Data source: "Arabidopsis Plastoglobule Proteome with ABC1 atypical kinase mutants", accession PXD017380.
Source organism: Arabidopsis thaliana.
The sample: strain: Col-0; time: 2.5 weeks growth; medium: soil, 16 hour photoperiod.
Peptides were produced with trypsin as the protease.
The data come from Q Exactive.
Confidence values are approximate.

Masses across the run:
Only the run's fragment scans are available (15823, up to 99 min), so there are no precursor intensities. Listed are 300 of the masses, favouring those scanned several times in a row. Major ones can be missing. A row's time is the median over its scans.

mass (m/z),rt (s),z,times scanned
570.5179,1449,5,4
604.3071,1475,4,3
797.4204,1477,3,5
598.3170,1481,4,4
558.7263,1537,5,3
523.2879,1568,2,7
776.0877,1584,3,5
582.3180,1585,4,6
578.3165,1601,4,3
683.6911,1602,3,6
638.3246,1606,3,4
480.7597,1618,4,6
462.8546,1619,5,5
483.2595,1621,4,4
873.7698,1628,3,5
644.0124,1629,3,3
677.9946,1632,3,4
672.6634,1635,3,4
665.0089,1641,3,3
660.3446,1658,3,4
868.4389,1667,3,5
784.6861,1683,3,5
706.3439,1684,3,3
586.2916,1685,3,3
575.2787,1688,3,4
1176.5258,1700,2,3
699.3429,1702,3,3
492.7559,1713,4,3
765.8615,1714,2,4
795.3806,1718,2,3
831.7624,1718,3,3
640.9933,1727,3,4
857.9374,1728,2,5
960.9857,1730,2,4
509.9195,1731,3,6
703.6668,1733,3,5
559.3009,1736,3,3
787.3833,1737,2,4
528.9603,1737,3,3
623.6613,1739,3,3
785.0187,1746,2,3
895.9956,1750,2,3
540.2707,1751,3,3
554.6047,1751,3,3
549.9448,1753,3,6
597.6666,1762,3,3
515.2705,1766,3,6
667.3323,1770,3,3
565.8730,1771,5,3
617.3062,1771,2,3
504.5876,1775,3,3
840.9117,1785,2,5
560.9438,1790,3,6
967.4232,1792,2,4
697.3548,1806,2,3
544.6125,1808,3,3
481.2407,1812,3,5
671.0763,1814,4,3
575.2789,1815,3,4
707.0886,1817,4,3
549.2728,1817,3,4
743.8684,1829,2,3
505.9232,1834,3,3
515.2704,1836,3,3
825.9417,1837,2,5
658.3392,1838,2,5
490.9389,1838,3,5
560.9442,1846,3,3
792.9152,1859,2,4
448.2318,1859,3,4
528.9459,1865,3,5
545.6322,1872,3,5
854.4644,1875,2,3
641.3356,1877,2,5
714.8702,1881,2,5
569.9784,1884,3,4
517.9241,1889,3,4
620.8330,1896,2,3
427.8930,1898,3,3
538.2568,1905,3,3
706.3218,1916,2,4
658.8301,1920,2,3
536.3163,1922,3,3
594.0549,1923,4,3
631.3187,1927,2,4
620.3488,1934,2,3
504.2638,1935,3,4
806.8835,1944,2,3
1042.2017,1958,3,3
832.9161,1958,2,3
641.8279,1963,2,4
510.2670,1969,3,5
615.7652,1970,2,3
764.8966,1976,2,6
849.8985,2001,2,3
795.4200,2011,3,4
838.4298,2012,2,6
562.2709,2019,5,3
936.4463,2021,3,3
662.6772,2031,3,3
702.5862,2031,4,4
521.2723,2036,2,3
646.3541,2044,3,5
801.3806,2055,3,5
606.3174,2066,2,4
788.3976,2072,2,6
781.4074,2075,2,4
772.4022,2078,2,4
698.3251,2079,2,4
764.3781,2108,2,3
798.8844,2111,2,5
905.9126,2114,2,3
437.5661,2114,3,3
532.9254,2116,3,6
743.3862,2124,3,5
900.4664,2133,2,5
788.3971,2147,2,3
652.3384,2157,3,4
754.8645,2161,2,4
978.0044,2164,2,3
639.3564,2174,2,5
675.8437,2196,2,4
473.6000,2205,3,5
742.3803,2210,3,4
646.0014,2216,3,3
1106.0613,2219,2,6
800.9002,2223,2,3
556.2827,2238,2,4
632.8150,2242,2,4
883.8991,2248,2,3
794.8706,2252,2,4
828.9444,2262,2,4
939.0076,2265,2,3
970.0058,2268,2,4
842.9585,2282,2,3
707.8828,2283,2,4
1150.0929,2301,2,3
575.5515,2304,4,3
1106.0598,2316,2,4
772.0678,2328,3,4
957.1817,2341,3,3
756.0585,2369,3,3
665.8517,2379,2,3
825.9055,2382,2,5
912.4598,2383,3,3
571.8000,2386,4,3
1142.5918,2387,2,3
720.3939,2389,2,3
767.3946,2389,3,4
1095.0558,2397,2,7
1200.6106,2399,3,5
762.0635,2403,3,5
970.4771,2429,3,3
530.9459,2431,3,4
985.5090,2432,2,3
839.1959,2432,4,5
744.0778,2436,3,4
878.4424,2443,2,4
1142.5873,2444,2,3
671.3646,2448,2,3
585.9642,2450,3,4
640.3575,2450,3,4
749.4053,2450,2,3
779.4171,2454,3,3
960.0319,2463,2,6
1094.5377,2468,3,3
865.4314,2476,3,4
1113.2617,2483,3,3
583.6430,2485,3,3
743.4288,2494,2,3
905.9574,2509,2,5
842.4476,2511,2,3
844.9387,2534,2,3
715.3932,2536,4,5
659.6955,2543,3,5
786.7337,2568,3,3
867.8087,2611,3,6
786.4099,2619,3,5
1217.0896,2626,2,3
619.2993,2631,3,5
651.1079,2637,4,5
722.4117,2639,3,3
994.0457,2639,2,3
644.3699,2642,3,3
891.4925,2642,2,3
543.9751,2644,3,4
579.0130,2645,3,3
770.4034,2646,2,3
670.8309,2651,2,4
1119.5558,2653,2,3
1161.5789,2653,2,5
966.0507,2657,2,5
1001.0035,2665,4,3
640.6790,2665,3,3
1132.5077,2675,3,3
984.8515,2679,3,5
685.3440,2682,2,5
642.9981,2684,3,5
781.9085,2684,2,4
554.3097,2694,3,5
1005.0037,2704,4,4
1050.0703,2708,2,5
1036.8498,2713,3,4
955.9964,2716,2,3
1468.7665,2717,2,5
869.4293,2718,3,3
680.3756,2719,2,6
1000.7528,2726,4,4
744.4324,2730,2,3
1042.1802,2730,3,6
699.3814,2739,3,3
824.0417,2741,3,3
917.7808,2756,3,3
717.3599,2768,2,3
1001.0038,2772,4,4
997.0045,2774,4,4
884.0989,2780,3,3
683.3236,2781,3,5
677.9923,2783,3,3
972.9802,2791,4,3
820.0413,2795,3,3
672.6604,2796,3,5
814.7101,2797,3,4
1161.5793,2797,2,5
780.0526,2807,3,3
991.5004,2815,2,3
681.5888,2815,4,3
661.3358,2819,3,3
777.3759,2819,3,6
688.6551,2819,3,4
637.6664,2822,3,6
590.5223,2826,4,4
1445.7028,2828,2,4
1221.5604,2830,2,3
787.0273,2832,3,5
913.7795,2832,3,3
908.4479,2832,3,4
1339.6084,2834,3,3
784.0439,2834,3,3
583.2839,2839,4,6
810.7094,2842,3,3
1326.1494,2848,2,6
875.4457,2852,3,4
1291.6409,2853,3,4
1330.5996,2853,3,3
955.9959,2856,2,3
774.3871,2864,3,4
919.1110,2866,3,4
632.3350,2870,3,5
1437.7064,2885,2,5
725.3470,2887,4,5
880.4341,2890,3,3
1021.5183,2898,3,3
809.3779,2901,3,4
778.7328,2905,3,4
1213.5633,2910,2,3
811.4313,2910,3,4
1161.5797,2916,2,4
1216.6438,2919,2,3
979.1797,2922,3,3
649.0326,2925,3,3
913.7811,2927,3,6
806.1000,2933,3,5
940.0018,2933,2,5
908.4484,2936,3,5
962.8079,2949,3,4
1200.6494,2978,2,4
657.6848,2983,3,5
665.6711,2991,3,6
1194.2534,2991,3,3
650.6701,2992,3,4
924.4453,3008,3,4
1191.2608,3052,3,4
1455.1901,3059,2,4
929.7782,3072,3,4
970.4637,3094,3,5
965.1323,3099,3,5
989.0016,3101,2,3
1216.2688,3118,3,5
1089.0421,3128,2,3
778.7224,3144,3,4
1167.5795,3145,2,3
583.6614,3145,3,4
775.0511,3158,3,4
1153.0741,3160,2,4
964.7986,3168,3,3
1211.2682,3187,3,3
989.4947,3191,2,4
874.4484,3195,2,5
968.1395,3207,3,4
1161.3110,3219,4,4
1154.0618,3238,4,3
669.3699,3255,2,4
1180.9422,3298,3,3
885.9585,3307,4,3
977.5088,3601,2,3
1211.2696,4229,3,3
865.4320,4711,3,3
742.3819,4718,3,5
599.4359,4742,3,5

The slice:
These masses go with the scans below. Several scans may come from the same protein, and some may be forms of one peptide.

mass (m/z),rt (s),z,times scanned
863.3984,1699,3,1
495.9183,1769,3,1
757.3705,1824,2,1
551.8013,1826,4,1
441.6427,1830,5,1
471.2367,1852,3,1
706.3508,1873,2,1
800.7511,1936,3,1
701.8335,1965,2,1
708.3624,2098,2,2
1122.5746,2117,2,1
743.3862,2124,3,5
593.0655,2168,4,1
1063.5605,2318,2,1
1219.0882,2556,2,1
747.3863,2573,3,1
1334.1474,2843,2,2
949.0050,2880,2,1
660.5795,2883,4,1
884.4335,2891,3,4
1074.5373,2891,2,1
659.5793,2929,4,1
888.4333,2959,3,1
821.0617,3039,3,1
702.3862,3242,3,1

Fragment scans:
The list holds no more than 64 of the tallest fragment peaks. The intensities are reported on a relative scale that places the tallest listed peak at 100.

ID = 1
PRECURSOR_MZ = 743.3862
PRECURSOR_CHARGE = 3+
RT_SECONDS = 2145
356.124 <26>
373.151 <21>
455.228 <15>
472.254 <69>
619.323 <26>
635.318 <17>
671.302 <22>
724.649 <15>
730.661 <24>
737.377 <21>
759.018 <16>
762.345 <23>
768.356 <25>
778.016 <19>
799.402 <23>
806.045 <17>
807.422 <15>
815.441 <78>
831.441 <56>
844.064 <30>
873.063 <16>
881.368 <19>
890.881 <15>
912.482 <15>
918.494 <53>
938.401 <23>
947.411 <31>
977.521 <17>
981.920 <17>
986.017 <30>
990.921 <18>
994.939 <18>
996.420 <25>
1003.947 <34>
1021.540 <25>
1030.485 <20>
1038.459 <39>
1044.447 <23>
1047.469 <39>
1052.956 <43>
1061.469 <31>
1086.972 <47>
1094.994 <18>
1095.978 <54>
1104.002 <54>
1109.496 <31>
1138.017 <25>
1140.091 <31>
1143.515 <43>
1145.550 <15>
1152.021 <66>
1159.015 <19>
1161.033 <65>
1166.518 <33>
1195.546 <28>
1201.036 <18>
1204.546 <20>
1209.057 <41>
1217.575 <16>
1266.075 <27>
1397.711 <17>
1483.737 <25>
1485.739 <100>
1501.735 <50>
Peptide candidates:
  WADIIKP(+15.99)GSVNTDPVFPNNK (0.25)
Annotation:
373.15: b3
455.23: y4-17
472.25: y4
619.32: y5
737.38: precursor-18^3+
815.44: y7
986.02: y18^2+
1021.54: y19^2+
1145.55: y10
1483.74: y14-18
1501.74: y14

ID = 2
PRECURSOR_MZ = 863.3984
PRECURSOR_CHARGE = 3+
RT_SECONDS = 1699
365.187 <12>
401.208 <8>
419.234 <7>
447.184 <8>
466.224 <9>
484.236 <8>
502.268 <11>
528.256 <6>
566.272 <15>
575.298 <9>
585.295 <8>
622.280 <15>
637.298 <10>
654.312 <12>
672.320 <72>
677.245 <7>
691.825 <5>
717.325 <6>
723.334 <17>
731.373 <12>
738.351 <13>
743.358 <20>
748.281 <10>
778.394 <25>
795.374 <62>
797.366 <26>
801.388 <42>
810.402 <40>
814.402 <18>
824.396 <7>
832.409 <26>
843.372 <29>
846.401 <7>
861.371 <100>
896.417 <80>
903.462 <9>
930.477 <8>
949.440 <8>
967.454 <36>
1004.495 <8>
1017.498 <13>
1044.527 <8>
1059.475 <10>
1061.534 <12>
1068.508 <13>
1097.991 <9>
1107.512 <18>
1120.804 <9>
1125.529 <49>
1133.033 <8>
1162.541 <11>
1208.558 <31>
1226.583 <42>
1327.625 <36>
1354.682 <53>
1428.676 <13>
Peptide candidates:
  (+42.01)-M(+15.99)KEDDALPTTTTTGTATGTAM(+15.99)ANSK (0.85)
  M(+15.99)K(+42.01)EDDALPTTTTTGTATGTAM(+15.99)ANSK (0.15)
Annotation under the best match:
401.21: int(PTTT)
419.23: y4
484.24: y10^2+
502.27: y5-64
566.27: y5
622.28: b11-18^2+
637.30: y6
677.25: b5
723.33: b13-18^2+
731.37: y8-64
738.35: y7
748.28: b6
795.37: y8
843.37: b7-18
861.37: b7
896.42: y9
903.46: y10-64
949.44: y10-18
967.45: y10
1059.48: b9
1061.53: y12-64
1068.51: y11
1107.51: y12-18
1125.53: y12
1208.56: y13-18
1226.58: y13
1327.63: y14
1428.68: y15

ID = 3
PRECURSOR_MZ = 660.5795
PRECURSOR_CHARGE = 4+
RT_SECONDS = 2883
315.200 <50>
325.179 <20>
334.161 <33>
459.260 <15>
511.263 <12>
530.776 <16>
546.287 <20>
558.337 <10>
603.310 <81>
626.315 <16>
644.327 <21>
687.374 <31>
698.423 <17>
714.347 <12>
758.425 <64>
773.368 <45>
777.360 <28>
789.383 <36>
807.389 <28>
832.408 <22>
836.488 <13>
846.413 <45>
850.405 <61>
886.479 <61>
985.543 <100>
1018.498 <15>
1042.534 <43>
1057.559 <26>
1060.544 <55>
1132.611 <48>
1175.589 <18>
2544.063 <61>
Peptide candidates:
  LTGTDVGYPGGLWFDPLGW(+3.99)GSGSPAK (0.35)
Annotation:
315.20: y3
459.26: y5
511.26: int(PGGLW)
530.78: y11^2+
546.29: y6
603.31: y7
626.32: b7-18
644.33: b7
789.38: b8-18
807.39: b8
850.41: y9
1018.50: b11
1042.53: y11-18
1060.54: y11

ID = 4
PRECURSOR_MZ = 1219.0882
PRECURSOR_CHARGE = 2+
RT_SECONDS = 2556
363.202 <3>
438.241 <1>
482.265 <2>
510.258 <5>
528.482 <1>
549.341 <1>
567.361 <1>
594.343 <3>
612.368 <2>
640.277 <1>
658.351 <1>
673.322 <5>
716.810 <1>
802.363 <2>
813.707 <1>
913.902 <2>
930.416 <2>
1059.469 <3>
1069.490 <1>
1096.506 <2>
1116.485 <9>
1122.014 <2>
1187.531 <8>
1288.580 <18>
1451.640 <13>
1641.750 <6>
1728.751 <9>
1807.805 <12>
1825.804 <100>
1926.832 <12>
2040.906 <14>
Peptide candidates:
  IGILNTPSW(+3.99)YTAGEQEYFTDK (0.85)
Annotation:
510.26: y4
612.37: b6
673.32: y5
802.36: y6
930.42: y7
1059.47: y8
1116.49: y9
1187.53: y10
1288.58: y11
1451.64: y12
1728.75: y14
1807.81: y15-18
1825.80: y15
1926.83: y16
2040.91: y17

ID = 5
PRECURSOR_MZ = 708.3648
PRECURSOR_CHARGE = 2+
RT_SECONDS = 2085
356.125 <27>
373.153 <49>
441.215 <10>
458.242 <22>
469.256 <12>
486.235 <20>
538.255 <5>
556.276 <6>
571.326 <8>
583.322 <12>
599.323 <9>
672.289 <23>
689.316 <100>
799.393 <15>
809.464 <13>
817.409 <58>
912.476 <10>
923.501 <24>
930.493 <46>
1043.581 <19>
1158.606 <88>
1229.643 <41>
Peptide candidates:
  WADIIKPGSVNTD (0.99)
Annotation:
373.15: b3
458.24: a4
486.24: b4
556.28: int(PGSVNT)
571.33: a5
599.32: b5
672.29: y7-17
689.32: y7
799.39: y8-18
817.41: y8
912.48: y9-18
930.49: y9
1043.58: y10
1158.61: y11
1229.64: y12

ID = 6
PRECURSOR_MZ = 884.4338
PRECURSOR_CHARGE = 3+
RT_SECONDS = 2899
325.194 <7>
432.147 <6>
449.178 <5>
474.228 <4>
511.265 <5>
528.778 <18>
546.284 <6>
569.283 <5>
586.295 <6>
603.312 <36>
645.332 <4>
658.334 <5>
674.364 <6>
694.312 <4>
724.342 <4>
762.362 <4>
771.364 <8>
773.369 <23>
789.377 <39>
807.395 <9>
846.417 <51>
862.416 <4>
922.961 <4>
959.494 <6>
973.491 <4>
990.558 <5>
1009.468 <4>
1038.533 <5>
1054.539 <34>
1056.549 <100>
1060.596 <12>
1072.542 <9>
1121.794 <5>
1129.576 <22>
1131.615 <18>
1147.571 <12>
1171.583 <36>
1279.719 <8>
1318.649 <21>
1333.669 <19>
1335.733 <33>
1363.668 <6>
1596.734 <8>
Peptide candidates:
  LTGTDVGYP(+15.99)GGLWFDPLGWGSGSPAK (0.35)
Annotation:
528.78: y11^2+
546.28: y6
586.30: y12^2+
603.31: y7
789.38: y8
807.40: b8
846.42: y9
922.96: y18^2+
959.49: y10
1038.53: y11-18
1056.55: y11
1129.58: b12-18
1147.57: b12
1171.58: y12
1318.65: y13
1333.67: b13

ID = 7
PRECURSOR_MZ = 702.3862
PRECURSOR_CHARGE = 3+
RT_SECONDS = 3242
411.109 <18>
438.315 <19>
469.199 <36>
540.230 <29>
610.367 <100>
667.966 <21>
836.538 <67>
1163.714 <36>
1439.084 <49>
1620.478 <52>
Peptide candidates:
  (-17.03)-QLEDALTGMDLVIIPAGIPR (0.90)
Annotation:
540.23: b5
610.37: y6
836.54: y8
1163.71: y11

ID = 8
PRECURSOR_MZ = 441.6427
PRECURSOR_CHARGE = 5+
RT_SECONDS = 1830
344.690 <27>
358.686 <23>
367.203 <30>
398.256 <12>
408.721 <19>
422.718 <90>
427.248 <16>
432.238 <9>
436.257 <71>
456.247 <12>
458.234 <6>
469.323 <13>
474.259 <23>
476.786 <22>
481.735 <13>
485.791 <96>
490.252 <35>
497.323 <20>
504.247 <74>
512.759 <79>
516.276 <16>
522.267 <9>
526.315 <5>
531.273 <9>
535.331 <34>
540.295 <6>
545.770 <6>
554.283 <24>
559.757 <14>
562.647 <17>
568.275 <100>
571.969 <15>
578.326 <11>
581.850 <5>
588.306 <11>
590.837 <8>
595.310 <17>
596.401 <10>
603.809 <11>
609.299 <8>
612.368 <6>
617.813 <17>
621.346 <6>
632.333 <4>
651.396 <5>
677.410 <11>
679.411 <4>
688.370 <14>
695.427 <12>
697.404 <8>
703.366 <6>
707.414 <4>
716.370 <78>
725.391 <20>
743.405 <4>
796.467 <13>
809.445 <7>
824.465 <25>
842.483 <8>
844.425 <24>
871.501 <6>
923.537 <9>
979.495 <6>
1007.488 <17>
Peptide candidates:
  GAFRFHQYQVVGRALPTEK (0.99)
Annotation:
358.69: b6^2+
398.26: int(GRAL)
422.72: b7^2+
427.25: y8-18^2+
432.24: b4
436.26: y8^2+
456.25: y4-18
474.26: y4
476.79: y9-18^2+
485.79: y9^2+
504.25: b8^2+
516.28: b13^3+
526.32: y10-18^2+
535.33: y10^2+
559.76: b9-17^2+
568.28: b9^2+
588.31: int(FRFH)
590.84: y11-17^2+
609.30: b10-17^2+
617.81: b10^2+
688.37: a6
716.37: b6
796.47: y7-18
844.43: b7
871.50: y8
979.50: a8
1007.49: b8

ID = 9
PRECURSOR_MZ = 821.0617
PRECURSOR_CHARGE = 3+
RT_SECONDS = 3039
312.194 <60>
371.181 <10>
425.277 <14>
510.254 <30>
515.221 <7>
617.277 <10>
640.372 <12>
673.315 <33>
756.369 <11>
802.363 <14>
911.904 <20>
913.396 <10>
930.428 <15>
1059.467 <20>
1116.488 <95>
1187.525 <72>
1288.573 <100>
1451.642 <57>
Compared with scan 4, this peptide measures about 24.00 Da heavier. Shared peaks include scan 4's y5, y6, y7, y8, y9, y10, y11 and y12.
Peptide candidates:
  (+27.99)-IGILNTPSWYTAGEQEYFTDK (0.85)
Annotation:
312.19: b3
425.28: b4
510.25: y4
640.37: b6
673.32: y5
802.36: y6
913.40: y7-17
930.43: y7
1059.47: y8
1116.49: y9
1187.53: y10
1288.57: y11
1451.64: y12

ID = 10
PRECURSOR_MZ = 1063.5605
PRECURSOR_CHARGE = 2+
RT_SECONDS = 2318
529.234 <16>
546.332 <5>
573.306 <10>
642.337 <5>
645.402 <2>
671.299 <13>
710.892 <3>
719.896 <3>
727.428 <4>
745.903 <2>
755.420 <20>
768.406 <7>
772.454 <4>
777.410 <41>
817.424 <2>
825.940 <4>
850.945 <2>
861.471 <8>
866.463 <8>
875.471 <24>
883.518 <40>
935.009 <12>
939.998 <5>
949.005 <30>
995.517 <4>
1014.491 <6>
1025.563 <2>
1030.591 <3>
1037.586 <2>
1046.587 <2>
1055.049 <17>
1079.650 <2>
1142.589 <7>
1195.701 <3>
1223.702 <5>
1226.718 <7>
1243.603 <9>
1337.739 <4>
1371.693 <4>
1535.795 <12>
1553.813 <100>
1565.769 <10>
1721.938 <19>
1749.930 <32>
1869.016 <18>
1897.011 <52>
Peptide candidates:
  RWADIIKPGSVNTDPVFPN (0.99)
Annotation:
573.31: y5
642.34: b5
671.30: y6-17
710.89: b13-18^2+
719.90: b13^2+
727.43: a6
755.42: b6
768.41: b14-18^2+
777.41: b14^2+
817.42: b15-17^2+
825.94: b15^2+
866.46: b16-18^2+
875.47: b16^2+
883.52: b7
940.00: b17-18^2+
949.01: b17^2+
1037.59: b9
1055.05: precursor-17^2+
1195.70: a11
1223.70: b11
1243.60: y12
1337.74: b12
1371.69: y13
1535.80: b14-18
1553.81: b14
1721.94: a16
1749.93: b16
1869.02: a17
1897.01: b17

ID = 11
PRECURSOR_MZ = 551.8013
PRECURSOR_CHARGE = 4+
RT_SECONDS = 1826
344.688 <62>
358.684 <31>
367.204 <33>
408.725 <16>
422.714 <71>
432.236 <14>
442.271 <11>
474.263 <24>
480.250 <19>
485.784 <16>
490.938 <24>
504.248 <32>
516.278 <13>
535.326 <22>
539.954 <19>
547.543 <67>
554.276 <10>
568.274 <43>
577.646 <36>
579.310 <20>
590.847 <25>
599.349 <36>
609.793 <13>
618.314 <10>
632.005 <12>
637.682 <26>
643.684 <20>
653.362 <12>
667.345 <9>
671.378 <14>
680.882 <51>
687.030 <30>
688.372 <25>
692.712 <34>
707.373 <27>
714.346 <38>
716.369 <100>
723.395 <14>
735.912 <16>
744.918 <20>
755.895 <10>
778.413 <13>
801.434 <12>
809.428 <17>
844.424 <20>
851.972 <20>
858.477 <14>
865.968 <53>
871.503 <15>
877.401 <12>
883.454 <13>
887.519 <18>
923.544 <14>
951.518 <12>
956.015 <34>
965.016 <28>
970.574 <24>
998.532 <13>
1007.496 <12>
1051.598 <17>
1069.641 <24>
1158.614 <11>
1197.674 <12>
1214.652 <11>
The same neutral mass as scan 8, in a different charge state and at about the same time. The peaks in common include that scan's b8, b8^2+, b9^2+, b13^3+, y4, y8, y9^2+ and y10^2+.
Peptide candidates:
  GAFRFHQYQVVGRALPTEK (0.99)
Annotation:
358.68: b6^2+
422.71: b7^2+
432.24: b4
474.26: y4
485.78: y9^2+
504.25: b8^2+
516.28: b13^3+
535.33: y10^2+
539.95: b14^3+
547.54: precursor-17^4+
568.27: b9^2+
577.65: b15^3+
579.31: b5
590.85: y11-17^2+
599.35: y11^2+
643.68: b17^3+
667.35: b11^2+
680.88: y12^2+
688.37: a6
692.71: y17^3+
716.37: b6
735.91: y13-18^2+
744.92: y13^2+
809.43: b14^2+
844.42: b7
865.97: b15^2+
871.50: y8
956.02: b17-18^2+
965.02: b17^2+
970.57: y9
1007.50: b8
1069.64: y10
1197.67: y11

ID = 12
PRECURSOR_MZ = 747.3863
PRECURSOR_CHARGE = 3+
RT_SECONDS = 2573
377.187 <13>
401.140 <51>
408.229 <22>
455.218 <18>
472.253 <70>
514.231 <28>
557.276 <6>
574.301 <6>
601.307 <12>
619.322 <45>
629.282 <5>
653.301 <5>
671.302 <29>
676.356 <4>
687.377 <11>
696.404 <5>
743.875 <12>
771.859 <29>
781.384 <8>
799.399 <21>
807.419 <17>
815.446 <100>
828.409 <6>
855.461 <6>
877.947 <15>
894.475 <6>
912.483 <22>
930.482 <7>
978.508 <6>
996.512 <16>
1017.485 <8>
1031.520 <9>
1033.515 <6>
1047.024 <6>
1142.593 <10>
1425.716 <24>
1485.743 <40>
Peptide candidates:
  (+27.99)-WADIIKPGSVNTDPVFPNNK (0.90)
Annotation:
401.14: b3
408.23: y7^2+
472.25: y4
514.23: b4
619.32: y5
807.42: y15^2+
815.45: y7
855.46: y16-17^2+
930.48: y8
978.51: b9-18
996.51: b9
1031.52: y9
1425.72: b13
1485.74: y14

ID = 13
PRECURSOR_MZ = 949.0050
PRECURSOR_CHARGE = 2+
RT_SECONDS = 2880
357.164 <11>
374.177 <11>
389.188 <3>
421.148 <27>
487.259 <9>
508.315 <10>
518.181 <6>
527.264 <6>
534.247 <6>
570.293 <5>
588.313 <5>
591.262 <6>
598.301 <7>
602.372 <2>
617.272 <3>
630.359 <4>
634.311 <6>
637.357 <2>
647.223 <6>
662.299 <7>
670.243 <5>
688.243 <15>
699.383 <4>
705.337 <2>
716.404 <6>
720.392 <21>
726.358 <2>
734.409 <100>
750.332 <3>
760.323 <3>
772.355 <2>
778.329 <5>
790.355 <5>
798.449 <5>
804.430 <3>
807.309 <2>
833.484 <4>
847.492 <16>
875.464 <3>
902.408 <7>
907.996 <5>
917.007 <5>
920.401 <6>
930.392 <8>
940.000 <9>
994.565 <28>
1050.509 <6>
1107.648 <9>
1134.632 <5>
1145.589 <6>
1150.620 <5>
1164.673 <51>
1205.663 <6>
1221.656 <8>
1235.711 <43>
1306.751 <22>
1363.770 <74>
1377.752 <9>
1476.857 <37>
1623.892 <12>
Peptide candidates:
  W(+15.99)AM(+15.99)LGAAGIFIPEFLTK (0.75)
Annotation:
389.19: int(AM(+15.99)LG)
487.26: int(FIPE)
508.32: y4
527.26: b5-64
534.25: b4
591.26: b5
598.30: b6-64
637.36: y5
662.30: b6
716.40: y6-18
726.36: b8-64
734.41: y6
772.36: b8-18
790.36: b8
847.49: y7
917.01: precursor-64^2+
940.00: precursor-18^2+
994.57: y8
1050.51: b10
1107.65: y9
1145.59: b11-18
1164.67: y10
1235.71: y11
1306.75: y12
1363.77: y13
1476.86: y14
1623.89: y15

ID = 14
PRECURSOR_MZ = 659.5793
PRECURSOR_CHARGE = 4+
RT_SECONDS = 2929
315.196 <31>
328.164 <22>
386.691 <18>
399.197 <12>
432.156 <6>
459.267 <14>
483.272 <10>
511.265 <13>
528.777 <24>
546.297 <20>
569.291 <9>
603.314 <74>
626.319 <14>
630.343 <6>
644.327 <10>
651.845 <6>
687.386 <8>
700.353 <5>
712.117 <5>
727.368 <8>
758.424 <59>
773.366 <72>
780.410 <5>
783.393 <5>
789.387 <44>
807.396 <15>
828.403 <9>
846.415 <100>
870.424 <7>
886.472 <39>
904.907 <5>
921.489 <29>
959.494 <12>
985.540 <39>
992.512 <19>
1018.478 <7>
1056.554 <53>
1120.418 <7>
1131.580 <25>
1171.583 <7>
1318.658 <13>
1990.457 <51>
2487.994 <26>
Peptide candidates:
  LTGTDVGYPGGLWFDPLGWGSGSPAK (0.90)
Annotation:
386.69: y8-17^2+
459.27: y5
528.78: y11^2+
546.30: y6
569.29: b6-18
603.31: y7
626.32: b7-18
644.33: b7
789.39: y8
807.40: b8
828.40: y9-18
846.42: y9
959.49: y10
1018.48: b11
1056.55: y11
1131.58: b12
1171.58: y12
1318.66: y13

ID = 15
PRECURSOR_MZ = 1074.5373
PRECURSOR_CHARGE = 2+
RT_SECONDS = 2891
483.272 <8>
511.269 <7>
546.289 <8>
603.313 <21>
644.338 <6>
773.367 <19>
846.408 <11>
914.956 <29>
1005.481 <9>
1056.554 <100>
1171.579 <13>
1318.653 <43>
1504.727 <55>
Against scan 14, the neutral mass is about 487.23 Da lighter. Recurring here: that scan's y6, y7, y9, y11, y12 and y13. Shifted by that mass: that scan's b12 to 644.34 (b7 here).
Peptide candidates:
  VGYPGGLWFDPLGWGSGSPAK (0.90)
Annotation:
511.27: int(PGGLW)
546.29: y6
603.31: y7
644.34: b7
846.41: y9
914.96: y18^2+
1056.55: y11
1171.58: y12
1318.65: y13
1504.73: y14

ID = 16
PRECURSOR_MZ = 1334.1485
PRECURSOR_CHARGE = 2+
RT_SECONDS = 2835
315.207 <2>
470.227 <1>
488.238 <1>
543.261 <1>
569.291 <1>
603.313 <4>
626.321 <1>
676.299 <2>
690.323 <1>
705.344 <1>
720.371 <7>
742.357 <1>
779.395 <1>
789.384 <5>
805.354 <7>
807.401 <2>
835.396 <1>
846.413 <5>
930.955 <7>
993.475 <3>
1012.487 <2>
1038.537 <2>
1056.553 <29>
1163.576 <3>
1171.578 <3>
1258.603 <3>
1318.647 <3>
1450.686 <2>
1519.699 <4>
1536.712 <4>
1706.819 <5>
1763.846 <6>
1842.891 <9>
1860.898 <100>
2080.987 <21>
Compared with scan 14, the neutral mass is about 31.99 Da heavier. Shared peaks include scan 14's y7, y9, y11, y12 and y13.
Peptide candidates:
  LTGTDVGYPGGLW(+31.99)FDPLGWGSGSPAK (0.90)
Annotation:
315.21: y3
470.23: b5-18
488.24: b5
543.26: int(PGGLW(+31.99))
569.29: b6-18
603.31: y7
626.32: b7-18
690.32: int(PGGLW(+31.99)F)
846.41: y9
930.96: y18^2+
1012.49: y19^2+
1038.54: y11-18
1056.55: y11
1171.58: y12
1318.65: y13
1519.70: y14-17
1536.71: y14
1706.82: y16
1763.85: y17
1842.89: y18-18
1860.90: y18
2080.99: y20

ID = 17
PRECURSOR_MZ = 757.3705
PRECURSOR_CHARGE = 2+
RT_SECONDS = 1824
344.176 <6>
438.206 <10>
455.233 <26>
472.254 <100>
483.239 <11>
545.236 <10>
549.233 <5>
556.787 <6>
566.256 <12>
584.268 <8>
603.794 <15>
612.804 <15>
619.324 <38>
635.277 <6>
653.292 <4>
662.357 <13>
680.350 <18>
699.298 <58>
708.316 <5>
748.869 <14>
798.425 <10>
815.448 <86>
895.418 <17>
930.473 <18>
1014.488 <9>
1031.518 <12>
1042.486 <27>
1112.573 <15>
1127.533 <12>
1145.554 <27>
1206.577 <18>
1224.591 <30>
Peptide candidates:
  (+27.99)-PGSVNTDPVFPNNK (0.25)
  PGS(+27.99)VNTDPVFPNNK (0.15)
Annotation under the best match:
455.23: y4-17
472.25: y4
566.26: b6-18
584.27: b6
619.32: y5
699.30: b7
798.43: y7-17
815.45: y7
895.42: b9
930.47: y8
1014.49: y9-17
1031.52: y9
1042.49: b10
1145.55: y10

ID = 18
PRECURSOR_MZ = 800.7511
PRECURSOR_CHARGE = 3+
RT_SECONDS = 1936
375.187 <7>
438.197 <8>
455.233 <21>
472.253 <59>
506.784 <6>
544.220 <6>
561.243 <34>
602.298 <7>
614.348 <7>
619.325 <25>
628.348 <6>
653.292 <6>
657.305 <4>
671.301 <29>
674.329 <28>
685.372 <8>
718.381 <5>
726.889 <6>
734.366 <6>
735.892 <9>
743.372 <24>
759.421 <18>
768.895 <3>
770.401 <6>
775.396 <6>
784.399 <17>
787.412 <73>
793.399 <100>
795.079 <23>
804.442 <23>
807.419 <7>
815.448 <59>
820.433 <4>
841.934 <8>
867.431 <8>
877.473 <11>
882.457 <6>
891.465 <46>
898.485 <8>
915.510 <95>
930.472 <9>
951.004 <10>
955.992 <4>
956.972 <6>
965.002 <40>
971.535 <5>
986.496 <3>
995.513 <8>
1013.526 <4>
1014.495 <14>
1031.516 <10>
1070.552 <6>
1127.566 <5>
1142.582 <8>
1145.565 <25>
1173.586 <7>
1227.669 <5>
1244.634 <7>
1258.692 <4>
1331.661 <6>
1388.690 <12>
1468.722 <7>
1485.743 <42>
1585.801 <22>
Relative to scan 12, this peptide measures about 160.09 Da heavier. Shared peaks include that scan's y4, y5, y7, y8, y9, y14 and y15^2+. Shifted by that mass: scan 12's b3 to 561.24 (b4 here), b4 to 674.33 (b5 here), b13 to 1585.80 (b14 here).
Peptide candidates:
  RW(+31.99)ADIIKPGSVNTDPVFPNNK (0.80)
Annotation:
455.23: y4-17
472.25: y4
506.78: b8^2+
544.22: b4-17
561.24: b4
602.30: y5-17
619.33: y5
628.35: b11^2+
657.31: b5-17
674.33: b5
685.37: b12^2+
718.38: y6
726.89: b13-18^2+
734.37: y14-18^2+
735.89: b13^2+
743.37: y14^2+
759.42: a6
784.40: b14-18^2+
787.41: b6
793.40: b14^2+
795.08: precursor-17^3+
807.42: y15^2+
815.45: y7
841.93: b15^2+
882.46: b16-18^2+
891.47: b16^2+
898.49: b7-17
915.51: b7
930.47: y8
955.99: b17-18^2+
965.00: b17^2+
1013.53: b18^2+
1014.50: y9-17
1031.52: y9
1070.55: b19^2+
1127.57: b20^2+
1145.57: y10
1244.63: y11
1331.66: y12
1388.69: y13
1468.72: y14-17
1485.74: y14
1585.80: b14

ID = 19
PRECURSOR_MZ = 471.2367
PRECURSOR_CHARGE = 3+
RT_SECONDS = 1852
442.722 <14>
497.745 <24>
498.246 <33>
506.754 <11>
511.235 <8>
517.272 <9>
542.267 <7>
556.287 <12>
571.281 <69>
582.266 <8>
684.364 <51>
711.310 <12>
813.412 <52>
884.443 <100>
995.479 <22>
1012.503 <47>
Peptide candidates:
  WNVQAEIVHC(+57.02)R (0.99)
Annotation:
442.72: y7^2+
497.75: y8-18^2+
498.25: y8-17^2+
506.75: y8^2+
511.24: b4-17
556.29: y9^2+
571.28: y4
582.27: b5-17
684.36: y5
711.31: b6-17
813.41: y6
884.44: y7
995.48: y8-17
1012.50: y8

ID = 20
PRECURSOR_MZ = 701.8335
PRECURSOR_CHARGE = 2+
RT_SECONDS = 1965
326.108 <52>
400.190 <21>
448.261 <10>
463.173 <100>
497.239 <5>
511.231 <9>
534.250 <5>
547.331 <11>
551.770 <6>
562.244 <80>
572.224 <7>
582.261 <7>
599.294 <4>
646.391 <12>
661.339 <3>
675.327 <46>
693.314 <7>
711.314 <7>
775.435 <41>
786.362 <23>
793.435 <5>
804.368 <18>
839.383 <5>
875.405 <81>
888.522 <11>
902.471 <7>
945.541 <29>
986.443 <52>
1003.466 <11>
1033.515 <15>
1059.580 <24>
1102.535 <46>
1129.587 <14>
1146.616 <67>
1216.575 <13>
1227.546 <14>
Compared with scan 19, this peptide measures about 9.04 Da lighter. Shifted by that mass: that scan's y4 to 562.24, y5 to 675.33, y6 to 804.37, y7 to 875.41, y8 to 1003.47.
Peptide candidates:
  WNVQAEIVHC(+47.98)R (0.85)
Annotation:
463.17: y3
511.23: b4-17
551.77: y9^2+
562.24: y4
582.26: b5-17
599.29: b5
675.33: y5
693.31: precursor-17^2+
711.31: b6-17
786.36: y6-18
804.37: y6
875.41: y7
986.44: y8-17
1003.47: y8
1102.54: y9
1216.58: y10

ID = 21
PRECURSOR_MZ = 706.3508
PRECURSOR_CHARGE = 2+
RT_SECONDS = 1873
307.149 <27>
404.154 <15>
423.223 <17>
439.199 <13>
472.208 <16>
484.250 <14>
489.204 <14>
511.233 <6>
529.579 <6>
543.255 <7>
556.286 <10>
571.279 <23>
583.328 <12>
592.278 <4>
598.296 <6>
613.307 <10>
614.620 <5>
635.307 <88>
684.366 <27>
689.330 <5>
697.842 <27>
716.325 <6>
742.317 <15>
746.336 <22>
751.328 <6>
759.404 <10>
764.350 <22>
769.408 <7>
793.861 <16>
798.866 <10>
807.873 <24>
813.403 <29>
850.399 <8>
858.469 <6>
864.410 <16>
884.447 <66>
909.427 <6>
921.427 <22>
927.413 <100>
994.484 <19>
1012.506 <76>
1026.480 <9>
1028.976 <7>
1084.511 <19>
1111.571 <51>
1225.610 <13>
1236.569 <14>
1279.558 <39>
Same neutral mass as scan 19, in a different charge state and at about the same time. Shared peaks include that scan's y4, y5, y6, y7, y8 and y9^2+.
Peptide candidates:
  WNVQAEIVHC(+57.02)R (0.99)
Annotation:
472.21: y3
511.23: b4-17
556.29: y9^2+
571.28: y4
613.31: y10^2+
684.37: y5
697.84: precursor-17^2+
813.40: y6
884.45: y7
994.48: y8-18
1012.51: y8
1111.57: y9
1225.61: y10

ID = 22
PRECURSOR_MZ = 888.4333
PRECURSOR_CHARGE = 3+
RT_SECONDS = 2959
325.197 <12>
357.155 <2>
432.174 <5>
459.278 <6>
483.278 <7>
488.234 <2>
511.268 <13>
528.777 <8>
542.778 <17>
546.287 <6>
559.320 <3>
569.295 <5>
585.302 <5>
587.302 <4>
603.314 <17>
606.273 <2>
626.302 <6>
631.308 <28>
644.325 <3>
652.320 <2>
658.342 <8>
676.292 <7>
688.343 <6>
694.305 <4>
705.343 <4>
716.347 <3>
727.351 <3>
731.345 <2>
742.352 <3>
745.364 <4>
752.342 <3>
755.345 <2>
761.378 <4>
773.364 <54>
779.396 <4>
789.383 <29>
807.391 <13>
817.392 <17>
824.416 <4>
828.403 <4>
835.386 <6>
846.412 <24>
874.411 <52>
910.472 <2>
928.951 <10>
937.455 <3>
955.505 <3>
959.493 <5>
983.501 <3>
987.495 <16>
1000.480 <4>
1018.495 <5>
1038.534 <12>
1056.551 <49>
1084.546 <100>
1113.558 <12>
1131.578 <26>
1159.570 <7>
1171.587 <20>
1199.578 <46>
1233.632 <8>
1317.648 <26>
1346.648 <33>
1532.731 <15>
Peptide candidates: none found

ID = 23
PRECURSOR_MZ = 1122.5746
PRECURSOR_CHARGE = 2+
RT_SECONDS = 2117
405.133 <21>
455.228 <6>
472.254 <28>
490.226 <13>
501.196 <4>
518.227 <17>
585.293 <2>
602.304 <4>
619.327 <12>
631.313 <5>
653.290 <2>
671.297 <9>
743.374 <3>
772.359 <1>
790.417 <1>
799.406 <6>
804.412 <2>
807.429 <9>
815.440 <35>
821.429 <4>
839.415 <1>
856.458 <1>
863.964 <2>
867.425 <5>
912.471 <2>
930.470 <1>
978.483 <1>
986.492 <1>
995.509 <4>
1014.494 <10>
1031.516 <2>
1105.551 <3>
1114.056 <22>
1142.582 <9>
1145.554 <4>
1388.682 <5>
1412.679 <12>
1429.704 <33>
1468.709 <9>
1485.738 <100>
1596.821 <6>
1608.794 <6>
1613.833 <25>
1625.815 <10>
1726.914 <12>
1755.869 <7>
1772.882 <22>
Compared with scan 12, this peptide measures about 4.00 Da heavier. The peaks in common include scan 12's y4, y5, y7, y8, y9, y14 and y15^2+. Moved by the same mass: scan 12's b4 to 518.23, b13 to 1429.70.
Peptide candidates:
  W(+31.99)ADIIKPGSVNTDPVFPNNK (0.85)
Annotation:
455.23: y4-17
472.25: y4
518.23: b4
602.30: y5-17
619.33: y5
631.31: b5
743.37: y14^2+
804.41: b15-18^2+
807.43: y15^2+
815.44: y7
856.46: b7
863.96: y16^2+
912.47: y8-18
930.47: y8
1014.49: y9-17
1031.52: y9
1114.06: precursor-17^2+
1145.55: y10
1388.68: y13
1412.68: b13-17
1429.70: b13
1468.71: y14-17
1485.74: y14
1596.82: y15-17
1608.79: b15-17
1613.83: y15
1625.82: b15
1726.91: y16
1755.87: b16-17
1772.88: b16

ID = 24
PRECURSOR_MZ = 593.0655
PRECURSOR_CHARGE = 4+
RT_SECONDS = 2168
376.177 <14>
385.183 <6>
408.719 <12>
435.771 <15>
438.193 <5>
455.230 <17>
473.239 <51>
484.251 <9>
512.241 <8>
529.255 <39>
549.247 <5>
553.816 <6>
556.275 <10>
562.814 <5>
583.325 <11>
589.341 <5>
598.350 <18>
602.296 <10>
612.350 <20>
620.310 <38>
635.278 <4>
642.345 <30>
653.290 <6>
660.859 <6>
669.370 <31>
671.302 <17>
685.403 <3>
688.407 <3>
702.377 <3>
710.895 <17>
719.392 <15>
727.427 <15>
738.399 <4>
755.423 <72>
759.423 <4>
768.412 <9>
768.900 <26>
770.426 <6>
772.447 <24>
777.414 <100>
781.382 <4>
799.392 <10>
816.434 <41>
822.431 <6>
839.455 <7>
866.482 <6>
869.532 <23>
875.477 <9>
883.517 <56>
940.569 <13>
Against scan 10, this peptide measures about 243.13 Da heavier. Recurring here: scan 10's b5, b6, b7, b14^2+ and b16^2+. Moved by the same mass: that scan's y5 to 816.43 (y7 here).
Peptide candidates:
  RWADIIKPGSVNTDPVFPNN(+0.98)K (0.55)
  RWADIIKPGSVNTDPVFPN(+0.98)NK (0.45)
Annotation under the best match:
376.18: y3
408.72: y7^2+
455.23: y4-18
473.24: y4
529.26: b4
553.82: b10-18^2+
556.28: int(PGSVNT)
562.81: b10^2+
612.35: b11^2+
620.31: y5
642.35: b5
660.86: b12-17^2+
669.37: b12^2+
710.90: b13-18^2+
727.43: a6
738.40: b6-17
755.42: b6
768.41: b14-18^2+
768.90: b14-17^2+
777.41: b14^2+
799.39: y7-17
816.43: y7
866.48: b7-17
875.48: b16^2+
883.52: b7

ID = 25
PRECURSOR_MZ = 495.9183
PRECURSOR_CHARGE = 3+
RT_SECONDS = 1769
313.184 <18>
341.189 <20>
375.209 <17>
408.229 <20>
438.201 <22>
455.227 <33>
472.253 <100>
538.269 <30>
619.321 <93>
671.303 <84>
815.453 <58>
Relative to scan 12, this peptide measures about 754.40 Da lighter. Recurring here: that scan's y4, y5, y7 and y7^2+. Shifted by that mass: scan 12's b13 to 671.30 (b7 here).
Peptide candidates:
  PGSVNTDPVFPNNK (0.90)
Annotation:
408.23: y7^2+
438.20: b5-17
455.23: b5
472.25: y4
538.27: b6-18
619.32: y5
671.30: b7
815.45: y7

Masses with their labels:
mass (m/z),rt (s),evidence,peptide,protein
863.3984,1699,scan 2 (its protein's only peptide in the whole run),(+42.01)-M(+15.99)KEDDALPTTTTTGTATGTAM(+15.99)ANSK (site uncertain),hypothetical protein (A0A7G2FAG3) (rests on one peptide)
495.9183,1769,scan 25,PGSVNTDPVFPNNK,LHCA2
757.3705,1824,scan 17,(+27.99)-PGSVNTDPVFPNNK (only a guess),"LHCA2, if the peptide is right"
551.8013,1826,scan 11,GAFRFHQYQVVGRALPTEK,RPL18AB
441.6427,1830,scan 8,GAFRFHQYQVVGRALPTEK,RPL18AB
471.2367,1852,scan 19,WNVQAEIVHC(+57.02)R,LHCA2
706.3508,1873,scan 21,WNVQAEIVHC(+57.02)R,LHCA2
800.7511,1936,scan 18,RW(+31.99)ADIIKPGSVNTDPVFPNNK (uncertain),"LHCA2, if the peptide is right"
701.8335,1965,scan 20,WNVQAEIVHC(+47.98)R,LHCA2
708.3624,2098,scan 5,WADIIKPGSVNTD,LHCA2
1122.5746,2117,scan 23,W(+31.99)ADIIKPGSVNTDPVFPNNK,LHCA2
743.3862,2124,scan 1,WADIIKP(+15.99)GSVNTDPVFPNNK (only a guess),"LHCA2, if the peptide is right"
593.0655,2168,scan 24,RWADIIKPGSVNTDPVFPNN(+0.98)K (site uncertain),LHCA2
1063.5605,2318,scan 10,RWADIIKPGSVNTDPVFPN,LHCA2
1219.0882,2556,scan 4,IGILNTPSW(+3.99)YTAGEQEYFTDK,LHCA2
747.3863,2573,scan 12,(+27.99)-WADIIKPGSVNTDPVFPNNK,LHCA2
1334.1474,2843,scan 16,LTGTDVGYPGGLW(+31.99)FDPLGWGSGSPAK,LHCA2
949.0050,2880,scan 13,W(+15.99)AM(+15.99)LGAAGIFIPEFLTK (uncertain),"LHCA2, if the peptide is right"
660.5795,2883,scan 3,LTGTDVGYPGGLWFDPLGW(+3.99)GSGSPAK (only a guess),"LHCA2, if the peptide is right"
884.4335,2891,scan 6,LTGTDVGYP(+15.99)GGLWFDPLGWGSGSPAK (only a guess),"LHCA2, if the peptide is right"
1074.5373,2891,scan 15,VGYPGGLWFDPLGWGSGSPAK,LHCA2
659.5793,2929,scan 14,LTGTDVGYPGGLWFDPLGWGSGSPAK,LHCA2
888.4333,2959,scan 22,not assigned,-
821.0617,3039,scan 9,(+27.99)-IGILNTPSWYTAGEQEYFTDK,LHCA2
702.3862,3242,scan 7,(-17.03)-QLEDALTGMDLVIIPAGIPR,PMDH2

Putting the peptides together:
- Scans 4, 5, 9, 10, 12, 14, 15, 16, 19, 20, 21, 23, 24 and 25: 9 peptides of Photosystem I chlorophyll a/b-binding protein 2, chloroplastic (LHCA2, Q9SYW8). These scans cover residues 89-99, 117-137 and 155-201 of its 257 residues. Scans 1, 3, 6, 13, 17 and 18 may belong here too.